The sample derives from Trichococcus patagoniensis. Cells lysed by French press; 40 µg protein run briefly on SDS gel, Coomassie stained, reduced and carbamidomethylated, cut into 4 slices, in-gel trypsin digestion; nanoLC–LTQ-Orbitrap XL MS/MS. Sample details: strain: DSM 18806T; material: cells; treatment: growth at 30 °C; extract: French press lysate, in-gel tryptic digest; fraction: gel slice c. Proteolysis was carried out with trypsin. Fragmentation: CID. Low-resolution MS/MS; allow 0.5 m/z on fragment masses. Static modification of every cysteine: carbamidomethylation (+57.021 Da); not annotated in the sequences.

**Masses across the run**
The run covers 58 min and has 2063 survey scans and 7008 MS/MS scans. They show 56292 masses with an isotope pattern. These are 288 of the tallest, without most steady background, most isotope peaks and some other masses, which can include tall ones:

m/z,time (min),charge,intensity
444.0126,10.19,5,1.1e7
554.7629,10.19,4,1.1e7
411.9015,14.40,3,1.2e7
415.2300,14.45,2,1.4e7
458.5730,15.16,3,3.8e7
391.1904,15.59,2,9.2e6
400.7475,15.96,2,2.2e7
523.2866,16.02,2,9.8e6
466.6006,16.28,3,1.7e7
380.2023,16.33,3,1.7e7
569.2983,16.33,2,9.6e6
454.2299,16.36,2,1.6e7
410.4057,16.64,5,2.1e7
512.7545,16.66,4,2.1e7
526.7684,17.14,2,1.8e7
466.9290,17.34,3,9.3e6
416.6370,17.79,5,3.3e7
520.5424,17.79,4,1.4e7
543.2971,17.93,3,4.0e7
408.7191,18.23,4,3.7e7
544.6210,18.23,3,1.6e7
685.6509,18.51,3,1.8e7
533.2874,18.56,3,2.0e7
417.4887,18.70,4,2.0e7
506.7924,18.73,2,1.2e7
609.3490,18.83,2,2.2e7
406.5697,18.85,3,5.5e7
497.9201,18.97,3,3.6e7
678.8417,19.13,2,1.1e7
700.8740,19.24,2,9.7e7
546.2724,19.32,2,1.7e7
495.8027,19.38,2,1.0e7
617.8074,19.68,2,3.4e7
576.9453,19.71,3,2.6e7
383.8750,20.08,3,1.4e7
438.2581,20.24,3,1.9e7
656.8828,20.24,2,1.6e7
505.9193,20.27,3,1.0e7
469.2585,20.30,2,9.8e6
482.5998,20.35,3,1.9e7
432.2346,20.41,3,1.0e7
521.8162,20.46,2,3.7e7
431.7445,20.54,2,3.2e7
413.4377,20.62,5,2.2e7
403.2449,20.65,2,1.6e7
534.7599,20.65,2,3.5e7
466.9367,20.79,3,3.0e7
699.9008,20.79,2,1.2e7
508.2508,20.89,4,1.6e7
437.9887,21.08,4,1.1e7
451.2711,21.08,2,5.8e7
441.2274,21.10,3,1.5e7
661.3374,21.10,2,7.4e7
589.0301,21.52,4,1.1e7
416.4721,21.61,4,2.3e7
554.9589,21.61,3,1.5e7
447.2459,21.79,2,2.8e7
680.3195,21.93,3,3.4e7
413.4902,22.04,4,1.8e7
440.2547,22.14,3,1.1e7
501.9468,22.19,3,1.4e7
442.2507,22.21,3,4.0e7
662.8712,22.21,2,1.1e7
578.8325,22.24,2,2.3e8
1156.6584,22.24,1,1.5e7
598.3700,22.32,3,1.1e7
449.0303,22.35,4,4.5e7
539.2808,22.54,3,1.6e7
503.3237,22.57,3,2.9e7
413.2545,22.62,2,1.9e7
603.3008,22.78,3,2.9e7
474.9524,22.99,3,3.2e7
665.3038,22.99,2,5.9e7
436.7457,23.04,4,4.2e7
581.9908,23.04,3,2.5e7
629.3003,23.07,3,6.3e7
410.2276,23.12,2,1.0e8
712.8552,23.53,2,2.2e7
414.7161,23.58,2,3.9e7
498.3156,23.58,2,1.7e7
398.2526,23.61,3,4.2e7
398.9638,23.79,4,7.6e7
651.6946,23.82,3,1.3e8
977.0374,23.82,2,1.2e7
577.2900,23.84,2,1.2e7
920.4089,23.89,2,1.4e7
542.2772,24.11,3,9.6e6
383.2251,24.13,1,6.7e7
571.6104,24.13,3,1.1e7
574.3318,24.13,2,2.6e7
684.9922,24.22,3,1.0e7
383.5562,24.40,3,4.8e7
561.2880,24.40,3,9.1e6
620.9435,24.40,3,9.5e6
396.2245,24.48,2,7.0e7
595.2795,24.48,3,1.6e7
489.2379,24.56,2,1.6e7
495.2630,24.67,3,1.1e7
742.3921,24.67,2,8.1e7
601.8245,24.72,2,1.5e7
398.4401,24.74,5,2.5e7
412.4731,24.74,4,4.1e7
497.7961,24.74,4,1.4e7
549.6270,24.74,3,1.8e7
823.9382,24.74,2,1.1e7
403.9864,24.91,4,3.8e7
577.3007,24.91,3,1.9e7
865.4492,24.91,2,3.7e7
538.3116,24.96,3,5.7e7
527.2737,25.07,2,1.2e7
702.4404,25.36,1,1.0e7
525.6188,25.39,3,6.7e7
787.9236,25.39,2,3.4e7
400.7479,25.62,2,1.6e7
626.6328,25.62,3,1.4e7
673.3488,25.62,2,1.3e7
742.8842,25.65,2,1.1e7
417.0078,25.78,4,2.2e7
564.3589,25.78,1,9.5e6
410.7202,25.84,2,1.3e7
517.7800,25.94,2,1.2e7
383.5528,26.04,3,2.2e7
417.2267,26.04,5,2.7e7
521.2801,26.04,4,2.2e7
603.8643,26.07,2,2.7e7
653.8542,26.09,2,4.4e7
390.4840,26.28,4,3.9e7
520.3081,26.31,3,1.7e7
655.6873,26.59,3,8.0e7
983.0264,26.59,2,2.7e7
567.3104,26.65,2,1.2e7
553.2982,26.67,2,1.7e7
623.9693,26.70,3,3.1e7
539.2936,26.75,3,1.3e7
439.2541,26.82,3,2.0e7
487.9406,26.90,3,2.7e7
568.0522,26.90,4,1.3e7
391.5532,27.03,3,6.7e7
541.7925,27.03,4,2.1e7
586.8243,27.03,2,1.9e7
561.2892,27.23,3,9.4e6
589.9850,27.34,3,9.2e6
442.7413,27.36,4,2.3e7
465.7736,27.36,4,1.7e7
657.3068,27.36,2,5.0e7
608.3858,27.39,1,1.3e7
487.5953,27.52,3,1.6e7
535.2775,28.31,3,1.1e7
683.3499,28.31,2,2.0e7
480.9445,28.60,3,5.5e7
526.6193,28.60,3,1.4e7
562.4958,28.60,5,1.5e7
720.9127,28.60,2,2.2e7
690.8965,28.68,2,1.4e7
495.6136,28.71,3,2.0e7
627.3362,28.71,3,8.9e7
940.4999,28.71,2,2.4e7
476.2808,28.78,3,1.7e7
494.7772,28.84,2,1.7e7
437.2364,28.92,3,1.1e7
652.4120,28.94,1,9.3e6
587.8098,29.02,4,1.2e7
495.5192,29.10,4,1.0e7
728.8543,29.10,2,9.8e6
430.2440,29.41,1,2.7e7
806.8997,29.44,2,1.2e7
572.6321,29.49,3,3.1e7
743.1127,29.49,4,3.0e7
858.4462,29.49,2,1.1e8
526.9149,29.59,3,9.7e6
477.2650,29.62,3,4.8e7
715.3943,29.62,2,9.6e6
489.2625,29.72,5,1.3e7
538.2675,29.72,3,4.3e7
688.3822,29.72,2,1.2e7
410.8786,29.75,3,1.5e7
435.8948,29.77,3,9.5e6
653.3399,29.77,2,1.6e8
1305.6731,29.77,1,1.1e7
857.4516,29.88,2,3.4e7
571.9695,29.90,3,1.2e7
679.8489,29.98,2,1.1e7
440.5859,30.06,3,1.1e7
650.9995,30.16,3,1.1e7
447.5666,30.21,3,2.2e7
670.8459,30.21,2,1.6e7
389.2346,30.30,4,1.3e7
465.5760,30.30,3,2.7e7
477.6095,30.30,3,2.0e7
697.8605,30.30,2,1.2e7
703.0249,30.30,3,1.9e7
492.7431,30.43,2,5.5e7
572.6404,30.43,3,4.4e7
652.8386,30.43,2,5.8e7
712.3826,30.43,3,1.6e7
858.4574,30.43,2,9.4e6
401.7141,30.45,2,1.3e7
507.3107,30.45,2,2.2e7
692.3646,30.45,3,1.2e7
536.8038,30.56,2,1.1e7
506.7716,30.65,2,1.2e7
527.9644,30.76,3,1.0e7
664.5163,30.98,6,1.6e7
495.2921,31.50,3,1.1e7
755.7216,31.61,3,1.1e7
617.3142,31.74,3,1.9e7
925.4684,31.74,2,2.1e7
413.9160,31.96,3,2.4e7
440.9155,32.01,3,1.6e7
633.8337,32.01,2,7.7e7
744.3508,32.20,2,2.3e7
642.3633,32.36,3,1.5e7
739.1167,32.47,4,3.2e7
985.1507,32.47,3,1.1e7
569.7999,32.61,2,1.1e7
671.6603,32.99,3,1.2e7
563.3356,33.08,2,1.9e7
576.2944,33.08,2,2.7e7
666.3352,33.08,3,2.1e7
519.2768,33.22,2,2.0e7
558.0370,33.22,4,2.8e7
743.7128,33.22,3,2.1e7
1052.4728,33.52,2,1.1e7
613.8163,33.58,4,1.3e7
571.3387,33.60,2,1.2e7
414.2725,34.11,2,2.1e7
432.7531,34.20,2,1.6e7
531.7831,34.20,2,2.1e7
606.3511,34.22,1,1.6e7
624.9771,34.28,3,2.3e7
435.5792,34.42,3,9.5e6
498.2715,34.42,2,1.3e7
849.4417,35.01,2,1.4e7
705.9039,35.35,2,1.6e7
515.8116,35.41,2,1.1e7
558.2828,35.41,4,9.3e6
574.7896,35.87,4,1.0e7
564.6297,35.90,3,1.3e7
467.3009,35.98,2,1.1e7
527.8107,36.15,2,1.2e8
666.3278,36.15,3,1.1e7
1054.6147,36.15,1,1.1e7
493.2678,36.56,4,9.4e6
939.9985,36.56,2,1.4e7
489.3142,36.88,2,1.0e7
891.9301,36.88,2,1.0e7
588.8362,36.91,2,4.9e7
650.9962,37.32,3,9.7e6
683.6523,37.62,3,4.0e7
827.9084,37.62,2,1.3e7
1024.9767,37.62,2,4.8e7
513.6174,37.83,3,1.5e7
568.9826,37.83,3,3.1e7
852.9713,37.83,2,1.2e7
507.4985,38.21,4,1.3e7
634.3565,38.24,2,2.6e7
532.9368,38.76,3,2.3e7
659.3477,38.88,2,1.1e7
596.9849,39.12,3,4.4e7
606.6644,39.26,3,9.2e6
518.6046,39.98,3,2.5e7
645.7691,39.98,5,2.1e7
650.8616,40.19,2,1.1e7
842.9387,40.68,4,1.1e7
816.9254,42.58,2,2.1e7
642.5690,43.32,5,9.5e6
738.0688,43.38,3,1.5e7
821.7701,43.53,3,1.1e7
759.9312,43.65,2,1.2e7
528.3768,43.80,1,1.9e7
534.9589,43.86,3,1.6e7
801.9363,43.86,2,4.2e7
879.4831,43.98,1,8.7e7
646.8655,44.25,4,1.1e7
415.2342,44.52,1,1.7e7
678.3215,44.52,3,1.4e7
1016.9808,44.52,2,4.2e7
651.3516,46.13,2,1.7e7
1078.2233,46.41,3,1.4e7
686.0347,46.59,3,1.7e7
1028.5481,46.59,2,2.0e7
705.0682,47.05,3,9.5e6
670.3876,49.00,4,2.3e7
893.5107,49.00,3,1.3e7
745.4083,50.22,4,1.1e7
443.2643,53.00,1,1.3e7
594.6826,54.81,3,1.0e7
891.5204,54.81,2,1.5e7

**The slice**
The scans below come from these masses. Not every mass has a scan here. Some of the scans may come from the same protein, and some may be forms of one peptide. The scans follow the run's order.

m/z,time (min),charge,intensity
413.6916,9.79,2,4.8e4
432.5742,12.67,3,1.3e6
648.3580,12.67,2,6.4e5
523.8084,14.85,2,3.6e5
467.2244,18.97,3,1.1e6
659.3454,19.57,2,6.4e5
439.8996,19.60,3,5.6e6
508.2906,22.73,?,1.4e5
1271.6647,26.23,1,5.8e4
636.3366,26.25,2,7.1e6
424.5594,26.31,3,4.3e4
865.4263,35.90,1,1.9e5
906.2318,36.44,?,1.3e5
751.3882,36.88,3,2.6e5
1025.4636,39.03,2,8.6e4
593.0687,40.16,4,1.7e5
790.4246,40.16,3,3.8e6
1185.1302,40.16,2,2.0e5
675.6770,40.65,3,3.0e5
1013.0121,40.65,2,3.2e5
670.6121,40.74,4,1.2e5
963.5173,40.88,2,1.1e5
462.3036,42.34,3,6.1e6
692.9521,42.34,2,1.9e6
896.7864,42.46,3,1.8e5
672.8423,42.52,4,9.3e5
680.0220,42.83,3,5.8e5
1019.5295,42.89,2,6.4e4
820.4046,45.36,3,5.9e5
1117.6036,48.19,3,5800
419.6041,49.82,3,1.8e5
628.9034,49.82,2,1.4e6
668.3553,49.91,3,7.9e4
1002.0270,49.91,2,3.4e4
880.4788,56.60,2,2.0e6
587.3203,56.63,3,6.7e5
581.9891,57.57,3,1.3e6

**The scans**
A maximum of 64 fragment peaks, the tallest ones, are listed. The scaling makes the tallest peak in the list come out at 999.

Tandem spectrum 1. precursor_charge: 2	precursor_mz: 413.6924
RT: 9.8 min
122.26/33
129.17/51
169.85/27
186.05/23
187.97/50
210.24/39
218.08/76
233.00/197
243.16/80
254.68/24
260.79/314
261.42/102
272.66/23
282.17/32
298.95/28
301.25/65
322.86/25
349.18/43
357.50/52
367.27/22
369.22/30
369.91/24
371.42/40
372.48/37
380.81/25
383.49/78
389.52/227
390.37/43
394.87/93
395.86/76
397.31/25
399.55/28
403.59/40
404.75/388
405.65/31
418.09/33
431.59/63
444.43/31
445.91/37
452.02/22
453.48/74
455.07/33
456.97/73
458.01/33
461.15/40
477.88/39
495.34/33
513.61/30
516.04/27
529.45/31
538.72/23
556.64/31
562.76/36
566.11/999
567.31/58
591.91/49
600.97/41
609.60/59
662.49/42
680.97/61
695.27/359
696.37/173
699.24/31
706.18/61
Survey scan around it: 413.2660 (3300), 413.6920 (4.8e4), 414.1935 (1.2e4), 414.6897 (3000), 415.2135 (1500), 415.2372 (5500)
Peak identities: y2 = 218.08; y5 = 566.11; y6 = 695.27; b2 = 260.79; b2-H2O = 243.16; a2 = 233.00; prec-H2O++ = 404.75; y6 13C = 696.37
Assignment: MENAYAK
Confidence in the match: 55%
Alternative assignments: other (prob. 45%)
From: Phosphoribosylformylglycinamidine cyclo-ligase (purM, A0A2T5IIF6), if the peptide is right

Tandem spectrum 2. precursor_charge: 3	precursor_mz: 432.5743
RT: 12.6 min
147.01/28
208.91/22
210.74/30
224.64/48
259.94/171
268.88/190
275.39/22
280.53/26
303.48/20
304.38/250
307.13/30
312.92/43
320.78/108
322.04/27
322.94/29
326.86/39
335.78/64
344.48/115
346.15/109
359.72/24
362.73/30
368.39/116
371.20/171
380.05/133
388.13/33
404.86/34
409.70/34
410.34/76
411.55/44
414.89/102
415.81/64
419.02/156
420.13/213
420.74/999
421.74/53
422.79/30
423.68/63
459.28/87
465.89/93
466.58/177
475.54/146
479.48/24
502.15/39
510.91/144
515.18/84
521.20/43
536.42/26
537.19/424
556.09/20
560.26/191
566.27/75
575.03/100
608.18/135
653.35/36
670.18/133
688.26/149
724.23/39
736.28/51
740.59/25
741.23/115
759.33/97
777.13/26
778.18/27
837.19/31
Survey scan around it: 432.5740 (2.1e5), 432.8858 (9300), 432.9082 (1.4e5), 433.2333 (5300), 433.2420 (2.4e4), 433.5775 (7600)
Peak identities: y1 = 147.01; y3 = 346.15; y4 = 459.28; y5 = 560.26; y6 = 688.26; y6++ = 344.48; y7 = 759.33; y7++ = 380.05; b5 = 537.19; b6 = 608.18; b7 = 736.28; b8++ = 419.02; b9++ = 475.54; y7-H2O++ = 371.20; y9++ or b9-H2O++ = 466.58
Assignment: HVQTAAQTLAQK
Confidence in the match: 99%
From: Pyruvate dehydrogenase E1 component subunit alpha (C8U37_101217, A0A2T5IRE5)

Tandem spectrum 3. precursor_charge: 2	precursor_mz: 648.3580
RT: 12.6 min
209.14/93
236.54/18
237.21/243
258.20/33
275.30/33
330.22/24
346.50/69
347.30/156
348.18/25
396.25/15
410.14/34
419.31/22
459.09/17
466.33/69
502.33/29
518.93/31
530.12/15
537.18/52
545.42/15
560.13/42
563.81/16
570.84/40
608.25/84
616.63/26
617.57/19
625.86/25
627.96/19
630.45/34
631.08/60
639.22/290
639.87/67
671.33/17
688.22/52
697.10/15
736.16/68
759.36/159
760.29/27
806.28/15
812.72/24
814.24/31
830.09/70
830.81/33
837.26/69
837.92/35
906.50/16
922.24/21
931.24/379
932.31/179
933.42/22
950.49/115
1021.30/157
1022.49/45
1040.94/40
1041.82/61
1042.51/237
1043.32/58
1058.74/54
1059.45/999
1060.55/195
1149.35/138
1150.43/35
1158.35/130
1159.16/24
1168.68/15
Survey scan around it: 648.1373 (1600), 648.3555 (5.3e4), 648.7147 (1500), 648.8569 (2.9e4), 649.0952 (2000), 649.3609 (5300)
The same neutral mass as scan 2, at another charge and at about the same time. Shared peaks include that scan's b5, b6, b7, y4, y5, y6 and y7.
Peak identities: y4 = 459.09; y5 = 560.13; y6 = 688.22; y7 = 759.36; y9 = 931.24; y10 = 1059.45; y11 = 1158.35; b2 = 237.21; b5 = 537.18; b6 = 608.25; b7 = 736.16; b8 = 837.26; b9 = 950.49; b10 = 1021.30; b11 = 1149.35; y10-NH3 = 1042.51; a2 = 209.14; prec-H2O++ = 639.22; y7 13C = 760.29; b10 13C = 1022.49; y10-NH3 13C = 1043.32; y10 13C = 1060.55; b11 13C = 1150.43; y11 13C = 1159.16
Assignment: HVQTAAQTLAQK
Confidence in the match: 99%
From: Pyruvate dehydrogenase E1 component subunit alpha (C8U37_101217, A0A2T5IRE5)

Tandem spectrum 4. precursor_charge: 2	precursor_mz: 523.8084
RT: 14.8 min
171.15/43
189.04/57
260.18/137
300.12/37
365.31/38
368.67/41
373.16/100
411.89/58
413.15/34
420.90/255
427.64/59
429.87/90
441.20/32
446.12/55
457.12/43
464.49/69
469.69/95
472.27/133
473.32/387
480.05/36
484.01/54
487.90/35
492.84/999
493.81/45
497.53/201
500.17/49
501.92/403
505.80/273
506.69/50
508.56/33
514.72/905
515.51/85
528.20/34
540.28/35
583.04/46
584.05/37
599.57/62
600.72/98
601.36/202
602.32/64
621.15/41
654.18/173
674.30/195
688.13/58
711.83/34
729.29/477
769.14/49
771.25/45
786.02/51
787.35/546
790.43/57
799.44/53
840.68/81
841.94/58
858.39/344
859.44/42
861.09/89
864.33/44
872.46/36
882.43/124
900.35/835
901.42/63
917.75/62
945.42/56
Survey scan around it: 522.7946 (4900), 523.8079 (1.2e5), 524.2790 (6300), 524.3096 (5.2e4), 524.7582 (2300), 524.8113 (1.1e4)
Peak identities: y2 = 260.18; y3 = 373.16; y4 = 472.27; y5 = 601.36; y6 = 729.29; y7 = 858.39; y7++ = 429.87; y8 = 945.42; y8++ = 473.32; b2 = 189.04; b4 = 446.12; b6 = 674.30; b7 = 787.35; b8 = 900.35; y7-H2O++ = 420.90; b2-H2O = 171.15; b3-H2O = 300.12; b8-H2O = 882.43; a8 = 872.46; prec-H2O++ = 514.72; y5 13C = 602.32; y7 13C = 859.44; b8 13C = 901.42
Assignment: TSEKEVILK
Confidence in the match: 99%
From: Phosphoribosylformylglycinamidine cyclo-ligase (purM, A0A2T5IIF6)

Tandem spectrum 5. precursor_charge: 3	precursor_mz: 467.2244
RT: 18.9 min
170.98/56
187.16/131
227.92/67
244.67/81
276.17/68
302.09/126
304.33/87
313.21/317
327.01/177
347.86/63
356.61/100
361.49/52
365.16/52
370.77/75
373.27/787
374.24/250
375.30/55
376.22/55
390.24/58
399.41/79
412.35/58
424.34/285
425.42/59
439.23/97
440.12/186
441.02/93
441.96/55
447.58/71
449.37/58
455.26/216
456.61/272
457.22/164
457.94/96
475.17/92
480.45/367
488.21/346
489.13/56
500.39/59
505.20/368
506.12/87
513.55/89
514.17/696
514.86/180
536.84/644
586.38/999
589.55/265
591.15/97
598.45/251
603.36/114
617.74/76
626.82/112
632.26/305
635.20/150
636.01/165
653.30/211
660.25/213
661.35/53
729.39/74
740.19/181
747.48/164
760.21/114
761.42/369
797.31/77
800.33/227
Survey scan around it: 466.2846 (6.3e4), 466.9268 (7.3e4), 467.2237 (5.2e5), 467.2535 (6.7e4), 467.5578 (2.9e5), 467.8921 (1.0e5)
Peak identities: y2 = 276.17; y3 = 373.27; y4 = 488.21; y4++ = 244.67; y5 = 603.36; y6 = 660.25; y11++ = 598.45; y12++ = 626.82; b3 = 302.09; b4 = 439.23; b6 = 653.30; b6++ = 327.01; b7++ = 370.77; b8 = 797.31; b9++ = 456.61; b10++ = 514.17; y7-H2O++ = 365.16; y12-H2O++ = 617.74; b8-H2O++ = 390.24; b10-H2O++ = 505.20; y3++ or b2-H2O = 187.16; y4 13C = 489.13; y6 13C = 661.35
Assignment: FGPHTLSGDDPTR
Confidence in the match: 99%
From: Pyruvate dehydrogenase E1 component subunit alpha (C8U37_101217, A0A2T5IRE5)

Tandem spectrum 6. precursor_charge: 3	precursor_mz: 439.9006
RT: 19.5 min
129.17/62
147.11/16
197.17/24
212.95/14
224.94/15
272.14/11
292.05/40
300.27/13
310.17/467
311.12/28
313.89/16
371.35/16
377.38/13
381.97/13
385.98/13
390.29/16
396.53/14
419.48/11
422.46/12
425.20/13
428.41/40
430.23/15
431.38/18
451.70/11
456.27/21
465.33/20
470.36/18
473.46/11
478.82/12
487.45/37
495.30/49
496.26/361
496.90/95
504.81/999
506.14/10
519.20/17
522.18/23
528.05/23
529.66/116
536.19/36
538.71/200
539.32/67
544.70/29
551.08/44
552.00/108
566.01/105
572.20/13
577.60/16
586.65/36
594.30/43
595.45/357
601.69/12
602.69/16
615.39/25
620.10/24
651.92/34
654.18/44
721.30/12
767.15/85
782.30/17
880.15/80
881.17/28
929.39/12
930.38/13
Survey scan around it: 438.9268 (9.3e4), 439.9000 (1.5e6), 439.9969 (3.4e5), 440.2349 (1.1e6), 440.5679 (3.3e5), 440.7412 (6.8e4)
Peak identities: y2 = 310.17; y5 = 654.18; y8++ = 538.71; y9++ = 595.45; b4 = 536.19; b8++ = 504.81; y1-H2O = 129.17; y2-H2O = 292.05; y4-NH3 = 522.18; y7-H2O++ = 456.27; y8-H2O++ = 529.66
Assignment: KIFFKDNDYK
Confidence in the match: 99%
From: Phosphoribosylformylglycinamidine cyclo-ligase (purM, A0A2T5IIF6)

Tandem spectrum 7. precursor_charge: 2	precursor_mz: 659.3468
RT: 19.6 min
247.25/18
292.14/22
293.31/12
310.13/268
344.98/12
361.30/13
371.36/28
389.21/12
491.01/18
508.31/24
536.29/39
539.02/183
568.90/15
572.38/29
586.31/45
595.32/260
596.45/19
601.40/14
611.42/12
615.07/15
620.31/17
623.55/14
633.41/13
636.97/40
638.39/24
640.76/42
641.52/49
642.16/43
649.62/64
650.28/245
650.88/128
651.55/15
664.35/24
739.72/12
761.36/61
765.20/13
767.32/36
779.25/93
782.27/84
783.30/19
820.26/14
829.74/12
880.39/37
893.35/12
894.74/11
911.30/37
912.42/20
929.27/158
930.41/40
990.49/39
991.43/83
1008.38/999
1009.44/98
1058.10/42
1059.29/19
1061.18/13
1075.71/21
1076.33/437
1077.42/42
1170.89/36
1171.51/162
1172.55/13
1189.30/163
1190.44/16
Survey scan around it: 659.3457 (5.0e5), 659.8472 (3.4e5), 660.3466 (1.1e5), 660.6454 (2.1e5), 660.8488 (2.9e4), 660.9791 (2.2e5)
The same neutral mass as scan 6, at another charge and at about the same time. Recurring here: that scan's b4, y2 and y9++.
Peak identities: y2 = 310.13; y4 = 539.02; y6 = 782.27; y7 = 929.27; y8 = 1076.33; y9 = 1189.30; y9++ = 595.32; b4 = 536.29; b5 = 664.35; b6 = 779.25; b7 = 893.35; b8 = 1008.38; b9 = 1171.51; y2-H2O = 292.14; y7-H2O = 911.30; b6-H2O = 761.36; b8-H2O = 990.49; b8-NH3 = 991.43; a4 = 508.31; prec-H2O++ = 650.28; y6 13C = 783.30; y7-H2O 13C = 912.42; y7 13C = 930.41; b8 13C = 1009.44; y8 13C = 1077.42; b9 13C = 1172.55; y9 13C = 1190.44
Assignment: KIFFKDNDYK
Confidence in the match: 99%
From: Phosphoribosylformylglycinamidine cyclo-ligase (purM, A0A2T5IIF6)

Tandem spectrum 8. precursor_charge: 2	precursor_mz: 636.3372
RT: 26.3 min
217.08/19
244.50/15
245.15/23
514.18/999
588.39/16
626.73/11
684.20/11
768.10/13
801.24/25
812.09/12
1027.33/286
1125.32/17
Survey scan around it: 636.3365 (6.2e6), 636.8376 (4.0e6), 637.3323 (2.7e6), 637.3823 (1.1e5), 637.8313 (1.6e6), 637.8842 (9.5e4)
Peak identities: y7 = 801.24; y9 = 1027.33; y9++ = 514.18; b2 = 245.15; b6 = 684.20; b10 = 1125.32
Assignment: MLPENVQAEIK
Confidence in the match: 99%
From: Phosphoribosylformylglycinamidine cyclo-ligase (purM, A0A2T5IIF6)

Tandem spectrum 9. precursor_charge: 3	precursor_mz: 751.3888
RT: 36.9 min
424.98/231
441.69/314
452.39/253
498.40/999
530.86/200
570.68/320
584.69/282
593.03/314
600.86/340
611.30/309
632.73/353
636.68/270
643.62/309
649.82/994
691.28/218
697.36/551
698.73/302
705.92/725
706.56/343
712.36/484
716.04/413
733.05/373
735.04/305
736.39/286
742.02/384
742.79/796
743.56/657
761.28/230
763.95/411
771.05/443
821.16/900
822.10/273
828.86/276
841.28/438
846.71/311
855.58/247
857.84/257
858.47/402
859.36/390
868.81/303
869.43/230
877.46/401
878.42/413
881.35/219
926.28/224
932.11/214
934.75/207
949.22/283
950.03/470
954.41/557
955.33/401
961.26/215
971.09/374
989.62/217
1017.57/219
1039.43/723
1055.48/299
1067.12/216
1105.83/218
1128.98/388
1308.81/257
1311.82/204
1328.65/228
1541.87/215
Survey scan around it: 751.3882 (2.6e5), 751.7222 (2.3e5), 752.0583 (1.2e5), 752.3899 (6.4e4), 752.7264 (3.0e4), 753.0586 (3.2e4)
Peak identities: y3 = 498.40; y4 = 611.30; y5 = 712.36; y6 = 841.28; y7 = 954.41; y10++ = 632.73; b7 = 761.28; b10 = 989.62; b13++ = 649.82; b14++ = 706.56; b15++ = 771.05; b17++ = 878.42; b19++ = 1039.43; b12-H2O++ or b12-NH3++ = 584.69; b17-NH3++ or b17-H2O++ = 869.43; y7 13C = 955.33
Assignment: AREYAVAGNGPVLIETICYR
Confidence in the match: 99%
From: Pyruvate dehydrogenase E1 component subunit alpha (C8U37_101217, A0A2T5IRE5)

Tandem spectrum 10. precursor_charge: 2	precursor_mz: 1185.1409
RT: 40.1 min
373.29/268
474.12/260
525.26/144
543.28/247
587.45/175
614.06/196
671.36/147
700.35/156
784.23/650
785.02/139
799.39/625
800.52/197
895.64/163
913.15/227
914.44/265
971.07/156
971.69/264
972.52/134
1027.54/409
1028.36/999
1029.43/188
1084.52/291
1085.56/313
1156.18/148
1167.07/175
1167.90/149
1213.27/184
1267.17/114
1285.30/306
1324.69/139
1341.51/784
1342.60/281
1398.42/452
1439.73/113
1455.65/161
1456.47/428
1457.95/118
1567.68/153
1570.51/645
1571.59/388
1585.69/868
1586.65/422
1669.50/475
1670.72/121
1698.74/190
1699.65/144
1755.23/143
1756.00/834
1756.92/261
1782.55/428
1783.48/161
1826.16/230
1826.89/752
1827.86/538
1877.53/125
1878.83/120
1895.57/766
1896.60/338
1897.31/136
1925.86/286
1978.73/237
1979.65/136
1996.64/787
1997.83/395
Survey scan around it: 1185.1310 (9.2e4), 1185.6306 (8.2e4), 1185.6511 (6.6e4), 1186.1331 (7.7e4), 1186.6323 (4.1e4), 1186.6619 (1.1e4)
Peak identities: y4 = 474.12; y6 = 700.35; y7 = 799.39; y8 = 914.44; y10 = 1084.52; y11 = 1213.27; y12 = 1341.51; y13 = 1456.47; y14 = 1585.69; y15 = 1698.74; y16 = 1756.00; y17 = 1826.89; y18 = 1925.86; y19++ = 1027.54; y20++ = 1085.56; b5 = 543.28; b6 = 614.06; b8 = 784.23; b9 = 913.15; b10 = 1028.36; b11 = 1156.18; b12 = 1285.30; b13 = 1398.42; b14 = 1455.65; b15 = 1570.51; b16 = 1669.50; b17 = 1782.55; b18 = 1895.57; b19 = 1996.64; b5-H2O = 525.26; b18-NH3 = 1878.83; b19-H2O = 1978.73; y12++ or b7 = 671.36; y7 13C = 800.52; b10 13C = 1029.43; y12 13C = 1342.60; b15 13C = 1571.59; y14 13C = 1586.65; y15 13C = 1699.65; y16 13C = 1756.92; b17 13C = 1783.48; y17 13C = 1827.86; b18 13C = 1896.60; b19-H2O 13C = 1979.65; b19 13C = 1997.83
Assignment: LSDKVAGIEDQELGDVLLTPTR
Confidence in the match: 99%
From: Phosphoribosylformylglycinamidine cyclo-ligase (purM, A0A2T5IIF6)

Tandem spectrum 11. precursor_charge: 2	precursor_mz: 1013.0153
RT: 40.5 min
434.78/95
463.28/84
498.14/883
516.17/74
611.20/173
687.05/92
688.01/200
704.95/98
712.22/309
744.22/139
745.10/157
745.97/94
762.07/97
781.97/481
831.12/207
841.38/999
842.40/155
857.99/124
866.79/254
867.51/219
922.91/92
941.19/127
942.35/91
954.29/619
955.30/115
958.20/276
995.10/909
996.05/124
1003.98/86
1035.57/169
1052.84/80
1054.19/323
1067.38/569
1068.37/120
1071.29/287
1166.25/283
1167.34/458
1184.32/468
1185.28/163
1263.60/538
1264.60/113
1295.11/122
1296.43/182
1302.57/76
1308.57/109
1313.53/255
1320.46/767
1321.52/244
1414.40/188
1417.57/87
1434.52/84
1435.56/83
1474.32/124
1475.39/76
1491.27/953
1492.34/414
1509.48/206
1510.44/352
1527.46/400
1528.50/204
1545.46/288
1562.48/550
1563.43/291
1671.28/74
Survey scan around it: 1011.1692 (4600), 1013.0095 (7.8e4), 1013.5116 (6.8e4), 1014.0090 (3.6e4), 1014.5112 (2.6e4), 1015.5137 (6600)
Relative to scan 9, this peptide measures about 227.13 Da lighter. Shared peaks include that scan's y3, y4, y5, y6 and y7. Moved by the same mass: scan 9's b10 to 762.07 (b8 here).
Peak identities: y3 = 498.14; y4 = 611.20; y5 = 712.22; y6 = 841.38; y7 = 954.29; y8 = 1067.38; y10 = 1263.60; y11 = 1320.46; y12 = 1434.52; y13 = 1491.27; y14 = 1562.48; y14++ = 781.97; y16++ = 866.79; b7 = 704.95; b8 = 762.07; b10 = 958.20; b11 = 1071.29; b12 = 1184.32; b13 = 1313.53; b14 = 1414.40; b15 = 1527.46; y11-H2O = 1302.57; y12-NH3 = 1417.57; y14-NH3 = 1545.46; b5-H2O = 516.17; b7-H2O = 687.05; b7-NH3 = 688.01; b8-H2O = 744.22; b8-NH3 = 745.10; b10-NH3 = 941.19; b12-NH3 = 1167.34; b13-NH3 = 1296.43; b15-H2O = 1509.48; y15++ or a9 = 831.12; y9 or b12-H2O = 1166.25; prec-H2O++ = 1003.98; b8-NH3 13C = 745.97; y6 13C = 842.40; b10-NH3 13C = 942.35; y7 13C = 955.30; y8 13C = 1068.37; b12 13C = 1185.28; y10 13C = 1264.60; y11 13C = 1321.52; y12 13C = 1435.56; y13 13C = 1492.34; b15 13C = 1528.50; y14 13C = 1563.43
Assignment: EYAVAGNGPVLIETICYR
Confidence in the match: 99%
From: Pyruvate dehydrogenase E1 component subunit alpha (C8U37_101217, A0A2T5IRE5)

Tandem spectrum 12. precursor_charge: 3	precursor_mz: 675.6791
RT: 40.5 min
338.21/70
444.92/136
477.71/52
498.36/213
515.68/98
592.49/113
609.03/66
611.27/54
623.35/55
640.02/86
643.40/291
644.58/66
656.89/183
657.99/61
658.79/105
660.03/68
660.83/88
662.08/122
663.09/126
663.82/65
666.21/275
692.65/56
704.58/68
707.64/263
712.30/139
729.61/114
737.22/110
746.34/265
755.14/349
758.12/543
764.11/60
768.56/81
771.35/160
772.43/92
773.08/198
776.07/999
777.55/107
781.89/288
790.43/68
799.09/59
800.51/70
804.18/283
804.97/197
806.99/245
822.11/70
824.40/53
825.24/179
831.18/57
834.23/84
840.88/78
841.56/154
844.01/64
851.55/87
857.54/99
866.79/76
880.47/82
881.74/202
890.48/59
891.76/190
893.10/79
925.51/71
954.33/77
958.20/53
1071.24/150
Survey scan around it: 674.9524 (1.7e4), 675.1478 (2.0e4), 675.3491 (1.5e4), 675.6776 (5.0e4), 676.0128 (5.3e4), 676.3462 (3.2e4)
Same neutral mass as scan 11, at another charge and at about the same time. Recurring here: that scan's y3, y4, y5, y6, y7 and y14++.
Peak identities: y2 = 338.21; y3 = 498.36; y4 = 611.27; y5 = 712.30; y6 = 841.56; y7 = 954.33; y11++ = 660.83; y13++ = 746.34; y14++ = 781.89; y6-NH3 = 824.40
Assignment: EYAVAGNGPVLIETICYR
Confidence in the match: 99%
From: Pyruvate dehydrogenase E1 component subunit alpha (C8U37_101217, A0A2T5IRE5)

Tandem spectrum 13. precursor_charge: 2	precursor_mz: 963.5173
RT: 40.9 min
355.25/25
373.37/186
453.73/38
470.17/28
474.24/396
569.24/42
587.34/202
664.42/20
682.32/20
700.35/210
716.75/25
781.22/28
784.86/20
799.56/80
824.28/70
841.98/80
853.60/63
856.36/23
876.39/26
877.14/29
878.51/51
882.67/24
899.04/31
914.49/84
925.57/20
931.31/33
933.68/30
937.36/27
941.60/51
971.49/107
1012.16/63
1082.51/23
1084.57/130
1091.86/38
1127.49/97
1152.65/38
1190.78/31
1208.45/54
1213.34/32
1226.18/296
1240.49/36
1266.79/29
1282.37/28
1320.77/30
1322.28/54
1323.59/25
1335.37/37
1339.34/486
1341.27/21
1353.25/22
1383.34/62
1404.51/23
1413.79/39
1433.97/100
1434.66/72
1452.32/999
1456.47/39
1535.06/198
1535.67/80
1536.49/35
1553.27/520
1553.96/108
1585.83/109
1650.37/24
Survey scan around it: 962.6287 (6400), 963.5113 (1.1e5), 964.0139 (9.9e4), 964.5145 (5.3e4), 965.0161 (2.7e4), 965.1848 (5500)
Relative to scan 10, this peptide measures about 443.25 Da lighter. Recurring here: scan 10's y4, y6, y7, y8, y10 and y14. Shifted by that mass: scan 10's b9 to 470.17 (b5 here), b15 to 1127.49 (b11 here), b17 to 1339.34 (b13 here).
Peak identities: y3 = 373.37; y4 = 474.24; y5 = 587.34; y6 = 700.35; y7 = 799.56; y8 = 914.49; y9 = 971.49; y10 = 1084.57; y14 = 1585.83; y16++ = 878.51; b5 = 470.17; b11 = 1127.49; b13 = 1339.34; b15 = 1553.96; y3-H2O = 355.25; y5-H2O = 569.24; y6-H2O = 682.32; y12-H2O = 1323.59; b8-H2O = 824.28; b9-H2O = 937.36; b12-H2O = 1208.45; b14-H2O = 1434.66; b15-H2O = 1535.67; b15-H2O 13C = 1536.49
Assignment: VAGIEDQELGDVLLTPTR
Confidence in the match: 99%
From: Phosphoribosylformylglycinamidine cyclo-ligase (purM, A0A2T5IIF6)

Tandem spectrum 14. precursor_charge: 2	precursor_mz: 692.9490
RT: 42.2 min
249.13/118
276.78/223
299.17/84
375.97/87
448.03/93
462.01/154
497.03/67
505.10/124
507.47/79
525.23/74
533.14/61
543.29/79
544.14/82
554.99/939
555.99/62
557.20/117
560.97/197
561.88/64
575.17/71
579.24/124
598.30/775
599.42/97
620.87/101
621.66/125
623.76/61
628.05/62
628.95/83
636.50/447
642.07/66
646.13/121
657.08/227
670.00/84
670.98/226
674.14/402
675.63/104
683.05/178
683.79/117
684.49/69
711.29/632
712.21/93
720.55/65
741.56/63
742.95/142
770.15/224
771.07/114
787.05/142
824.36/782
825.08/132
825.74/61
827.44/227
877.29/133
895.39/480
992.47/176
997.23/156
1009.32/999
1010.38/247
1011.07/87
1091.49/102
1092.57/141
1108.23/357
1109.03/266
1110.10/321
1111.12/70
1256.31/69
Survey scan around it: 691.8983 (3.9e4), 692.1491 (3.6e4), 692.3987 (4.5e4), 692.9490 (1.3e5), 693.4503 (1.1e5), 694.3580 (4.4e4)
Peak identities: y5 = 598.30; y6 = 711.29; y7 = 824.36; y8 = 895.39; y8++ = 448.03; y9 = 1009.32; y9++ = 505.10; y10++ = 554.99; y11++ = 636.50; b2 = 276.78; b3 = 375.97; b5 = 560.97; b6 = 674.14; b7 = 787.05; b9 = 997.23; y9-NH3 = 992.47; y10-NH3 = 1091.49; b5-H2O = 543.29; b5-NH3 = 544.14; b6-NH3 = 657.08; b7-NH3 = 770.15; b10-H2O = 1092.57; a4 = 462.01; a5 = 533.14; prec-H2O++ = 683.79; b5 13C = 561.88; y5 13C = 599.42; y6 13C = 712.21; b7-NH3 13C = 771.07; y9 13C = 1010.38
Assignment: IYVNALLPLIKK
Confidence in the match: 99%
From: Phosphoribosylformylglycinamidine cyclo-ligase (purM, A0A2T5IIF6)

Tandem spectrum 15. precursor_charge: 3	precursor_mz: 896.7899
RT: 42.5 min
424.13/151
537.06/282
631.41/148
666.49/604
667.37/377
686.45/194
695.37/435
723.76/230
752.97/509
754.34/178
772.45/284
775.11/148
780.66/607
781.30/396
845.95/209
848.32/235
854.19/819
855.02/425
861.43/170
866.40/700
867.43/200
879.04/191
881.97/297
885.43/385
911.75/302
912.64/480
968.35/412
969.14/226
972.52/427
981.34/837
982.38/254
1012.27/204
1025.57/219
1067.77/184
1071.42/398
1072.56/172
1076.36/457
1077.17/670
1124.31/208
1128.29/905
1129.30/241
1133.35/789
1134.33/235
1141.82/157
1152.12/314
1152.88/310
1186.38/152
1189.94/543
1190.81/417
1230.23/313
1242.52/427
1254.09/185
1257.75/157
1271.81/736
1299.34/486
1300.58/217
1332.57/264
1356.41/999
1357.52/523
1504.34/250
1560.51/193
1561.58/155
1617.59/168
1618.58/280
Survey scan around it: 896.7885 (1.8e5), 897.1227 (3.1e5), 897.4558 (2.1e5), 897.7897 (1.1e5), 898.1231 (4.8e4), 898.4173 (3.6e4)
Peak identities: y3 = 424.13; y4 = 537.06; y7 = 866.40; y8 = 981.34; y9 = 1128.29; y10 = 1242.52; y11 = 1299.34; y12 = 1356.41; y15 = 1617.59; y19++ = 1025.57; y22++ = 1152.12; y23++ = 1230.23; b9 = 972.52; b10 = 1071.42; b13 = 1332.57; b14++ = 695.37; b15++ = 723.76; b17++ = 854.19; b18++ = 911.75; b19++ = 968.35; b20++ = 1012.27; b21++ = 1076.36; b22++ = 1133.35; b23++ = 1189.94; b24++ = 1271.81; b14-H2O++ = 686.45; b13++ or y5 = 666.49; y14++ or b16++ = 780.66; y7-H2O or b24+++ = 848.32; y14 or b16 = 1560.51; y7 13C = 867.43; y8 13C = 982.38; b10 13C = 1072.56; y9 13C = 1129.30; y12 13C = 1357.52
Assignment: TKRPGVFGEVGGFGGNFDLSELNYK
Confidence in the match: 99%
From: Phosphoribosylformylglycinamidine cyclo-ligase (purM, A0A2T5IIF6)

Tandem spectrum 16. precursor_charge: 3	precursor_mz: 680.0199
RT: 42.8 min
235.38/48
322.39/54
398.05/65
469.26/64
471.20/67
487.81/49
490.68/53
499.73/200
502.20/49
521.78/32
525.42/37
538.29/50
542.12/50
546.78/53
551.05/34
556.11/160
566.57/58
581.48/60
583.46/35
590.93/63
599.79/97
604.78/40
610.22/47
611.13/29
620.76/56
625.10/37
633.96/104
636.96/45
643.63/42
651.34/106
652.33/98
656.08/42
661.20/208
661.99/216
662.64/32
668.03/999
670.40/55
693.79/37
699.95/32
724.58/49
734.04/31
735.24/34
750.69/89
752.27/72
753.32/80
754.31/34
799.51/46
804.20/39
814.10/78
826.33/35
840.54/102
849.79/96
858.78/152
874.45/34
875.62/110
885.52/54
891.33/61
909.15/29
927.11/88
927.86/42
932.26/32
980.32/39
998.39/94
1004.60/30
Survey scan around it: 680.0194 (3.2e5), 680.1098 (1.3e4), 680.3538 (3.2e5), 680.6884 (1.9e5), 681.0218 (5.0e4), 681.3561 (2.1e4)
Peak identities: y4 = 538.29; y6 = 753.32; y8 = 927.11; y12++ = 670.40; b4 = 471.20; b8 = 885.52; b9 = 998.39; b9++ = 499.73; b10++ = 556.11; b11++ = 599.79; b13++ = 693.79; b14++ = 750.69; b16++ = 858.78; y6-H2O = 735.24; y12-H2O++ = 661.20; b16-H2O++ = 849.79; y7 or y15++ = 840.54; y6 13C = 754.31
Assignment: QTKIDIDALLSSTNTDFR
Confidence in the match: 99%
From: Pyruvate dehydrogenase E1 component subunit alpha (C8U37_101217, A0A2T5IRE5)

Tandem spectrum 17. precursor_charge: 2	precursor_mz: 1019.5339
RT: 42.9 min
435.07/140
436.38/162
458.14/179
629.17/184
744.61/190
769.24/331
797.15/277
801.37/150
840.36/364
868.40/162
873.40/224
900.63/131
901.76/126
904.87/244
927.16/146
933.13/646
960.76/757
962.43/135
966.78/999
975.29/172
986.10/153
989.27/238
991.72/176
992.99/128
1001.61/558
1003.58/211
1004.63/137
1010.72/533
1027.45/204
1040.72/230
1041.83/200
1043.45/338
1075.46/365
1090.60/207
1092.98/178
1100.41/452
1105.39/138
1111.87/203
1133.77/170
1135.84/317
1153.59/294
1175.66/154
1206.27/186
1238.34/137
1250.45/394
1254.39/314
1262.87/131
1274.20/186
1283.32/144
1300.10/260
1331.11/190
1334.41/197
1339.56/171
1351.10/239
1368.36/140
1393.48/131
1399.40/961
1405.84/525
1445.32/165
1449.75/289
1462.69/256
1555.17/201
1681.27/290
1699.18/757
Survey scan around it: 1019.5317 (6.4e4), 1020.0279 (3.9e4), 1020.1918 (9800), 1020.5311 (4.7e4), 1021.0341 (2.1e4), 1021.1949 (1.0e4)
Peak identities: y7 = 840.36; y9 = 1040.72; y10 = 1153.59; y12 = 1339.56; b8-NH3 = 868.40; prec-H2O++ = 1010.72
Assignment: QTKIDIDALLSSTNTDFR
Confidence in the match: 90%
From: Pyruvate dehydrogenase E1 component subunit alpha (C8U37_101217, A0A2T5IRE5)

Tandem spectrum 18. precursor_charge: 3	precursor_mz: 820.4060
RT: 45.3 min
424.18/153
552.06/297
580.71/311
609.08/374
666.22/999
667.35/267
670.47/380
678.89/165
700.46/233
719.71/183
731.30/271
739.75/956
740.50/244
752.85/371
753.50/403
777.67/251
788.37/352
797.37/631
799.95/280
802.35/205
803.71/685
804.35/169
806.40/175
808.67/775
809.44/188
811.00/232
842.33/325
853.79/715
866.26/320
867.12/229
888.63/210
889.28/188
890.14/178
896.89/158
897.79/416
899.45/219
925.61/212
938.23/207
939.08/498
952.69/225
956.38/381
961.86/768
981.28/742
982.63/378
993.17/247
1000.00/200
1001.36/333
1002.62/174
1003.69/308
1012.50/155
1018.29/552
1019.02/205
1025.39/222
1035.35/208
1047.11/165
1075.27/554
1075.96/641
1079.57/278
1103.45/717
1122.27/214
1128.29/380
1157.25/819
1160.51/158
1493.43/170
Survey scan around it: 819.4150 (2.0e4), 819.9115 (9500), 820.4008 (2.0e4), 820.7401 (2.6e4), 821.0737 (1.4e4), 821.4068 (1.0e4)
Compared with scan 15, the neutral mass is about 229.15 Da lighter. Recurring here: that scan's y3, y7, y8 and y19++. Moved by the same mass, divided by the ion's charge: scan 15's b10 to 842.33 (b8 here), b14++ to 580.71 (b12++ here), b15++ to 609.08 (b13++ here), b17++ to 739.75 (b15++ here), b18++ to 797.37 (b16++ here).
Peak identities: y3 = 424.18; y5 = 666.22; y7 = 866.26; y8 = 981.28; y12++ = 678.89; y13++ = 752.85; y19++ = 1025.39; b8 = 842.33; b9 = 899.45; b10 = 956.38; b11++ = 552.06; b12 = 1160.51; b12++ = 580.71; b13++ = 609.08; b15++ = 739.75; b16++ = 797.37; b17++ = 853.79; b18++ = 897.79; b19++ = 961.86; b20++ = 1018.29; b21++ = 1075.96; b22++ = 1157.25; b16-H2O++ = 788.37; b15-NH3++ or b15-H2O++ = 731.30; b11 or y21++ = 1103.45; y5 13C = 667.35; y7 13C = 867.12
Assignment: RPGVFGEVGGFGGNFDLSELNYK
Confidence in the match: 99%
From: Phosphoribosylformylglycinamidine cyclo-ligase (purM, A0A2T5IIF6)

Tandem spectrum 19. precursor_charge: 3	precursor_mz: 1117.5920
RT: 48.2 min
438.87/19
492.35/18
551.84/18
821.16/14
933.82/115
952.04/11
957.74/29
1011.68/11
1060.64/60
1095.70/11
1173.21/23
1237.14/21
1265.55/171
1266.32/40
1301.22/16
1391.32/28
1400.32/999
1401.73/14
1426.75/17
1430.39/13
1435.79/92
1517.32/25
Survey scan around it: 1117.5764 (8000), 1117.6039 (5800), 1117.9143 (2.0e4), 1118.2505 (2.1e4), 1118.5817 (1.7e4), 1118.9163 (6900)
Peak identities: y22++ = 1173.21; y23++ = 1237.14; y24++ = 1265.55; y27++ = 1400.32; y27+++ = 933.82; y28++ = 1435.79; y28+++ = 957.74; y29++ = 1517.32; y30+++ = 1060.64; b8 = 821.16; y27-H2O++ = 1391.32
Assignment: LGFYAPTAGQEASQLGSIAAIDKEDVLLPGYR
Confidence in the match: 90%
From: Pyruvate dehydrogenase E1 component subunit alpha (C8U37_101217, A0A2T5IRE5)

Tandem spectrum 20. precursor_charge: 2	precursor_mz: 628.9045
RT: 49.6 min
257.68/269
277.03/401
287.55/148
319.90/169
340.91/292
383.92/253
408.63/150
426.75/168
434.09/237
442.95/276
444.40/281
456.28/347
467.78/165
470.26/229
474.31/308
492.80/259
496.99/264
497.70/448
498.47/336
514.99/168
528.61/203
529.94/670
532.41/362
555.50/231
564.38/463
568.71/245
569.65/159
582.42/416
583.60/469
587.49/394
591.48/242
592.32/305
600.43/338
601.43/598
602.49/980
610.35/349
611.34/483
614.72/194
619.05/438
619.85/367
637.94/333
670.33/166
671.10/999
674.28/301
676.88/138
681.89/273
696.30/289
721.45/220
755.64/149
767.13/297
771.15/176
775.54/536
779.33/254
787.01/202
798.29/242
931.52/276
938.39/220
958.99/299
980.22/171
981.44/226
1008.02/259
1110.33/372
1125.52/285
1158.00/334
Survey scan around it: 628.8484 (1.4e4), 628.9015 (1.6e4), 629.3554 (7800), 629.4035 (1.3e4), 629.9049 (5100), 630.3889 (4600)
Against scan 14, the neutral mass is about 128.09 Da lighter. Shared peaks include scan 14's b2 and b6. Moved by the same mass: scan 14's y5 to 470.26 (y4 here), y6 to 583.60 (y5 here), y7 to 696.30 (y6 here).
Peak identities: y4 = 470.26; y5 = 583.60; y6 = 696.30; b2 = 277.03; b6 = 674.28
Assignment: IYVNALLPLIK
Confidence in the match: 90%
From: Phosphoribosylformylglycinamidine cyclo-ligase (purM, A0A2T5IIF6)

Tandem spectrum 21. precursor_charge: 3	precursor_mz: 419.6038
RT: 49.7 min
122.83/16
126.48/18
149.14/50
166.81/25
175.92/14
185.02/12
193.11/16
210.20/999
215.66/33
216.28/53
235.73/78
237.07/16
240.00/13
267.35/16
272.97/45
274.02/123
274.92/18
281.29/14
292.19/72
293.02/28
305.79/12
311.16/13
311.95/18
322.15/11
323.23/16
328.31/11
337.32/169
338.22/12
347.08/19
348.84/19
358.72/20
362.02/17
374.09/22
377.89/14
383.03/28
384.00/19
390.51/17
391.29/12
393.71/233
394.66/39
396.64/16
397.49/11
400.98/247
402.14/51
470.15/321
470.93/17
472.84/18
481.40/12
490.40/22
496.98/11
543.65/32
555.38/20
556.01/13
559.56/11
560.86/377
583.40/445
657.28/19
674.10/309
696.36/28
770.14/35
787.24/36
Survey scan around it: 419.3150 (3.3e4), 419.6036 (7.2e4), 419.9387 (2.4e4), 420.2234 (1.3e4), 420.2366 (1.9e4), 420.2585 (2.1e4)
The same neutral mass as scan 20, at another charge and at about the same time. Recurring here: scan 20's b6, y4, y5 and y6.
Peak identities: y4 = 470.15; y4++ = 235.73; y5 = 583.40; y5++ = 292.19; y6 = 696.36; b5 = 560.86; b6 = 674.10; b6++ = 337.32; b7 = 787.24
Assignment: IYVNALLPLIK
Confidence in the match: 90%
From: Phosphoribosylformylglycinamidine cyclo-ligase (purM, A0A2T5IIF6)

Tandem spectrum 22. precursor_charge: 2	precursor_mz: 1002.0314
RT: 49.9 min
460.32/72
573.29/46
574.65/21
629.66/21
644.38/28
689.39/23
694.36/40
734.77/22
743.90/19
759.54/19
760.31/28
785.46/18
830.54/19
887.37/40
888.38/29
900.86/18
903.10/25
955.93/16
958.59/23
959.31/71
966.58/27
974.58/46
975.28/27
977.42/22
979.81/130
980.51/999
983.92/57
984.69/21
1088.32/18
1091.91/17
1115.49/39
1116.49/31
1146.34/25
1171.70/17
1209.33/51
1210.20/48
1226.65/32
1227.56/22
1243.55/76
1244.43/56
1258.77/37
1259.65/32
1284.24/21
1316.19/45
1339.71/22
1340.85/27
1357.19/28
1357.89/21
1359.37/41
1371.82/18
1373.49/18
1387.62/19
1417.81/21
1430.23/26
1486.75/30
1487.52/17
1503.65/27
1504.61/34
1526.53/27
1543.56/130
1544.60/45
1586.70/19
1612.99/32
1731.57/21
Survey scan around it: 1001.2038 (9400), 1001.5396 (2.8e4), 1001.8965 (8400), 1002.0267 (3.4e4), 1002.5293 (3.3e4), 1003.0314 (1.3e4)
Peak identities: y4 = 460.32; y5 = 573.29; y6 = 644.38; y8 = 887.37; y10 = 1115.49; y11 = 1243.55; y13 = 1503.65; y17++ = 966.58; b7 = 760.31; b8 = 888.38; b10 = 1116.49; b14 = 1543.56; y13-NH3 = 1486.75; y11 13C = 1244.43; b14 13C = 1544.60
Assignment: APALFFIQNNGWAISTPR
Confidence in the match: 99%
From: Pyruvate dehydrogenase E1 component subunit alpha (C8U37_101217, A0A2T5IRE5)

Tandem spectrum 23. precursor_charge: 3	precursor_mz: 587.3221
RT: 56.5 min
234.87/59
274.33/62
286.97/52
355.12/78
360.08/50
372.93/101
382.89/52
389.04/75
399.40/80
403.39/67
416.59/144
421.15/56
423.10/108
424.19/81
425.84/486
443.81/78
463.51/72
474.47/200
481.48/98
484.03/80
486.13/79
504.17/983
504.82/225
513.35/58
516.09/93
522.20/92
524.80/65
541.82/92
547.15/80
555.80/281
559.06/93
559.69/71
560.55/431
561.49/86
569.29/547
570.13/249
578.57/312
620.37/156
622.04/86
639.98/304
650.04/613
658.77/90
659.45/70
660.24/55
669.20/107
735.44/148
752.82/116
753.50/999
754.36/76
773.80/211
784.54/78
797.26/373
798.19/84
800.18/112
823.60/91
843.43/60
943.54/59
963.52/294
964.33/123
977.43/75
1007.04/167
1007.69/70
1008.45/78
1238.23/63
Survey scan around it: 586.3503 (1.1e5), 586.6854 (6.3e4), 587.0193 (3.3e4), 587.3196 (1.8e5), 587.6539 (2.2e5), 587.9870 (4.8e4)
Peak identities: y3 = 423.10; y4 = 522.20; y5 = 650.04; y6 = 797.26; y6++ = 399.40; y8++ = 504.17; y9++ = 560.55; y11++ = 658.77; b6 = 639.98; b7 = 753.50; b8++ = 425.84; b9 = 963.52; b10++ = 555.80; b12++ = 669.20; b8-H2O++ = 416.59; b7 13C = 754.36; y6 13C = 798.19; b9 13C = 964.33
Assignment: LGSWPVLPIFQVM(+15.99)EK
Confidence in the match: 99%
From: Phosphoribosylformylglycinamidine cyclo-ligase (purM, A0A2T5IIF6)

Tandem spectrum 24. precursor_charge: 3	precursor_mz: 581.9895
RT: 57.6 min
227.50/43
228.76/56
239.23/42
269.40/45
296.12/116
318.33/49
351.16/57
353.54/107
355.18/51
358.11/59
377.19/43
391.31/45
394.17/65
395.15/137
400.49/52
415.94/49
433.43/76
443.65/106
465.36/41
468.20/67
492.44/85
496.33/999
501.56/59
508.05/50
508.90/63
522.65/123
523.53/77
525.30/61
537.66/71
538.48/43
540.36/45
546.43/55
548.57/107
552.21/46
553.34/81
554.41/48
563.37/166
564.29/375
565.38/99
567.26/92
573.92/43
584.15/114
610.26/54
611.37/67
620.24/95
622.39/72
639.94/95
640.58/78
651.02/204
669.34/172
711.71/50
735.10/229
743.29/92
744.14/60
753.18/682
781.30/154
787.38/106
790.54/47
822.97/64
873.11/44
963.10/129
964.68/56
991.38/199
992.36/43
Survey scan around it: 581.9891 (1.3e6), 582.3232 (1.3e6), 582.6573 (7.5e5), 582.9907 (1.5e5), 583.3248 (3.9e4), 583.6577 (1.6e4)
Compared with scan 23, the neutral mass is about 16.00 Da lighter. Recurring here: scan 23's b6, b7 and b12++. Shifted by that mass, divided by the ion's charge: scan 23's y6 to 781.30, y8++ to 496.33, y11++ to 651.02.
Peak identities: y6 = 781.30; y8 = 991.38; y8++ = 496.33; y11++ = 651.02; y13++ = 787.38; b6 = 639.94; b7 = 753.18; b7++ = 377.19; b11++ = 620.24; b12++ = 669.34; y8 13C = 992.36
Assignment: LGSWPVLPIFQVMEK
Confidence in the match: 90%
From: Phosphoribosylformylglycinamidine cyclo-ligase (purM, A0A2T5IIF6)

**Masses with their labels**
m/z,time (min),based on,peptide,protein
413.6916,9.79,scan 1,MENAYAK (uncertain),"purM, if the peptide is right"
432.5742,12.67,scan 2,HVQTAAQTLAQK,Pyruvate dehydrogenase E1 component subunit alpha (A0A2T5IRE5)
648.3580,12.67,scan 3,HVQTAAQTLAQK,Pyruvate dehydrogenase E1 component subunit alpha (A0A2T5IRE5)
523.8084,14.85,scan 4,TSEKEVILK,purM
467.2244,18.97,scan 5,FGPHTLSGDDPTR,Pyruvate dehydrogenase E1 component subunit alpha (A0A2T5IRE5)
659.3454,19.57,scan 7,KIFFKDNDYK,purM
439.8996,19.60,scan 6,KIFFKDNDYK,purM
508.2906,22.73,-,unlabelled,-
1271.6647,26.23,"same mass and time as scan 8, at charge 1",MLPENVQAEIK,purM
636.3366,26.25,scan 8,MLPENVQAEIK,purM
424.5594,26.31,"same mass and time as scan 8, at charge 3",MLPENVQAEIK,purM
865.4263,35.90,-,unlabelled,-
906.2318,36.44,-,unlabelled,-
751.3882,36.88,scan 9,AREYAVAGNGPVLIETICYR,Pyruvate dehydrogenase E1 component subunit alpha (A0A2T5IRE5)
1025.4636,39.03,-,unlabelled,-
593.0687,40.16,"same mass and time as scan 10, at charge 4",LSDKVAGIEDQELGDVLLTPTR,purM
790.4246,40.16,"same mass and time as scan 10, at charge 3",LSDKVAGIEDQELGDVLLTPTR,purM
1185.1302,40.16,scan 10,LSDKVAGIEDQELGDVLLTPTR,purM
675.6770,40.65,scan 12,EYAVAGNGPVLIETICYR,Pyruvate dehydrogenase E1 component subunit alpha (A0A2T5IRE5)
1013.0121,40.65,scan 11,EYAVAGNGPVLIETICYR,Pyruvate dehydrogenase E1 component subunit alpha (A0A2T5IRE5)
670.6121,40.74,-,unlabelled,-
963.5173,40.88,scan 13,VAGIEDQELGDVLLTPTR,purM
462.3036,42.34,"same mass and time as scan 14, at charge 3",IYVNALLPLIKK,purM
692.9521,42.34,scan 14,IYVNALLPLIKK,purM
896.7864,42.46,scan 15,TKRPGVFGEVGGFGGNFDLSELNYK,purM
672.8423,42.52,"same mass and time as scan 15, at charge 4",TKRPGVFGEVGGFGGNFDLSELNYK,purM
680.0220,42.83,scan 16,QTKIDIDALLSSTNTDFR,Pyruvate dehydrogenase E1 component subunit alpha (A0A2T5IRE5)
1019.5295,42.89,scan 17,QTKIDIDALLSSTNTDFR,Pyruvate dehydrogenase E1 component subunit alpha (A0A2T5IRE5)
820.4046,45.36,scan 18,RPGVFGEVGGFGGNFDLSELNYK,purM
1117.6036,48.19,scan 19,LGFYAPTAGQEASQLGSIAAIDKEDVLLPGYR,Pyruvate dehydrogenase E1 component subunit alpha (A0A2T5IRE5)
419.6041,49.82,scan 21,IYVNALLPLIK,purM
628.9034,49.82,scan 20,IYVNALLPLIK,purM
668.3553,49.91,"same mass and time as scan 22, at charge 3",APALFFIQNNGWAISTPR,Pyruvate dehydrogenase E1 component subunit alpha (A0A2T5IRE5)
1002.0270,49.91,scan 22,APALFFIQNNGWAISTPR,Pyruvate dehydrogenase E1 component subunit alpha (A0A2T5IRE5)
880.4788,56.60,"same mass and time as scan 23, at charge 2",LGSWPVLPIFQVM(+15.99)EK,purM
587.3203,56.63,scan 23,LGSWPVLPIFQVM(+15.99)EK,purM
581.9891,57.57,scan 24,LGSWPVLPIFQVMEK,purM

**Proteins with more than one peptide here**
- Scans 2, 3, 5, 9, 11, 12, 16, 17, 19 and 22: 7 peptides of Pyruvate dehydrogenase E1 component subunit alpha (C8U37_101217, A0A2T5IRE5). These scans cover residues 5-22, 73-104, 194-223 and 249-281 of its 369 residues.
- Scans 4, 6, 7, 8, 10, 13, 14, 15, 18, 20, 21, 23 and 24: 10 peptides of Phosphoribosylformylglycinamidine cyclo-ligase (purM, A0A2T5IIF6). These scans cover residues 29-53, 196-239, 260-285 and 337-345 of its 349 residues. Scan 1 may belong here too.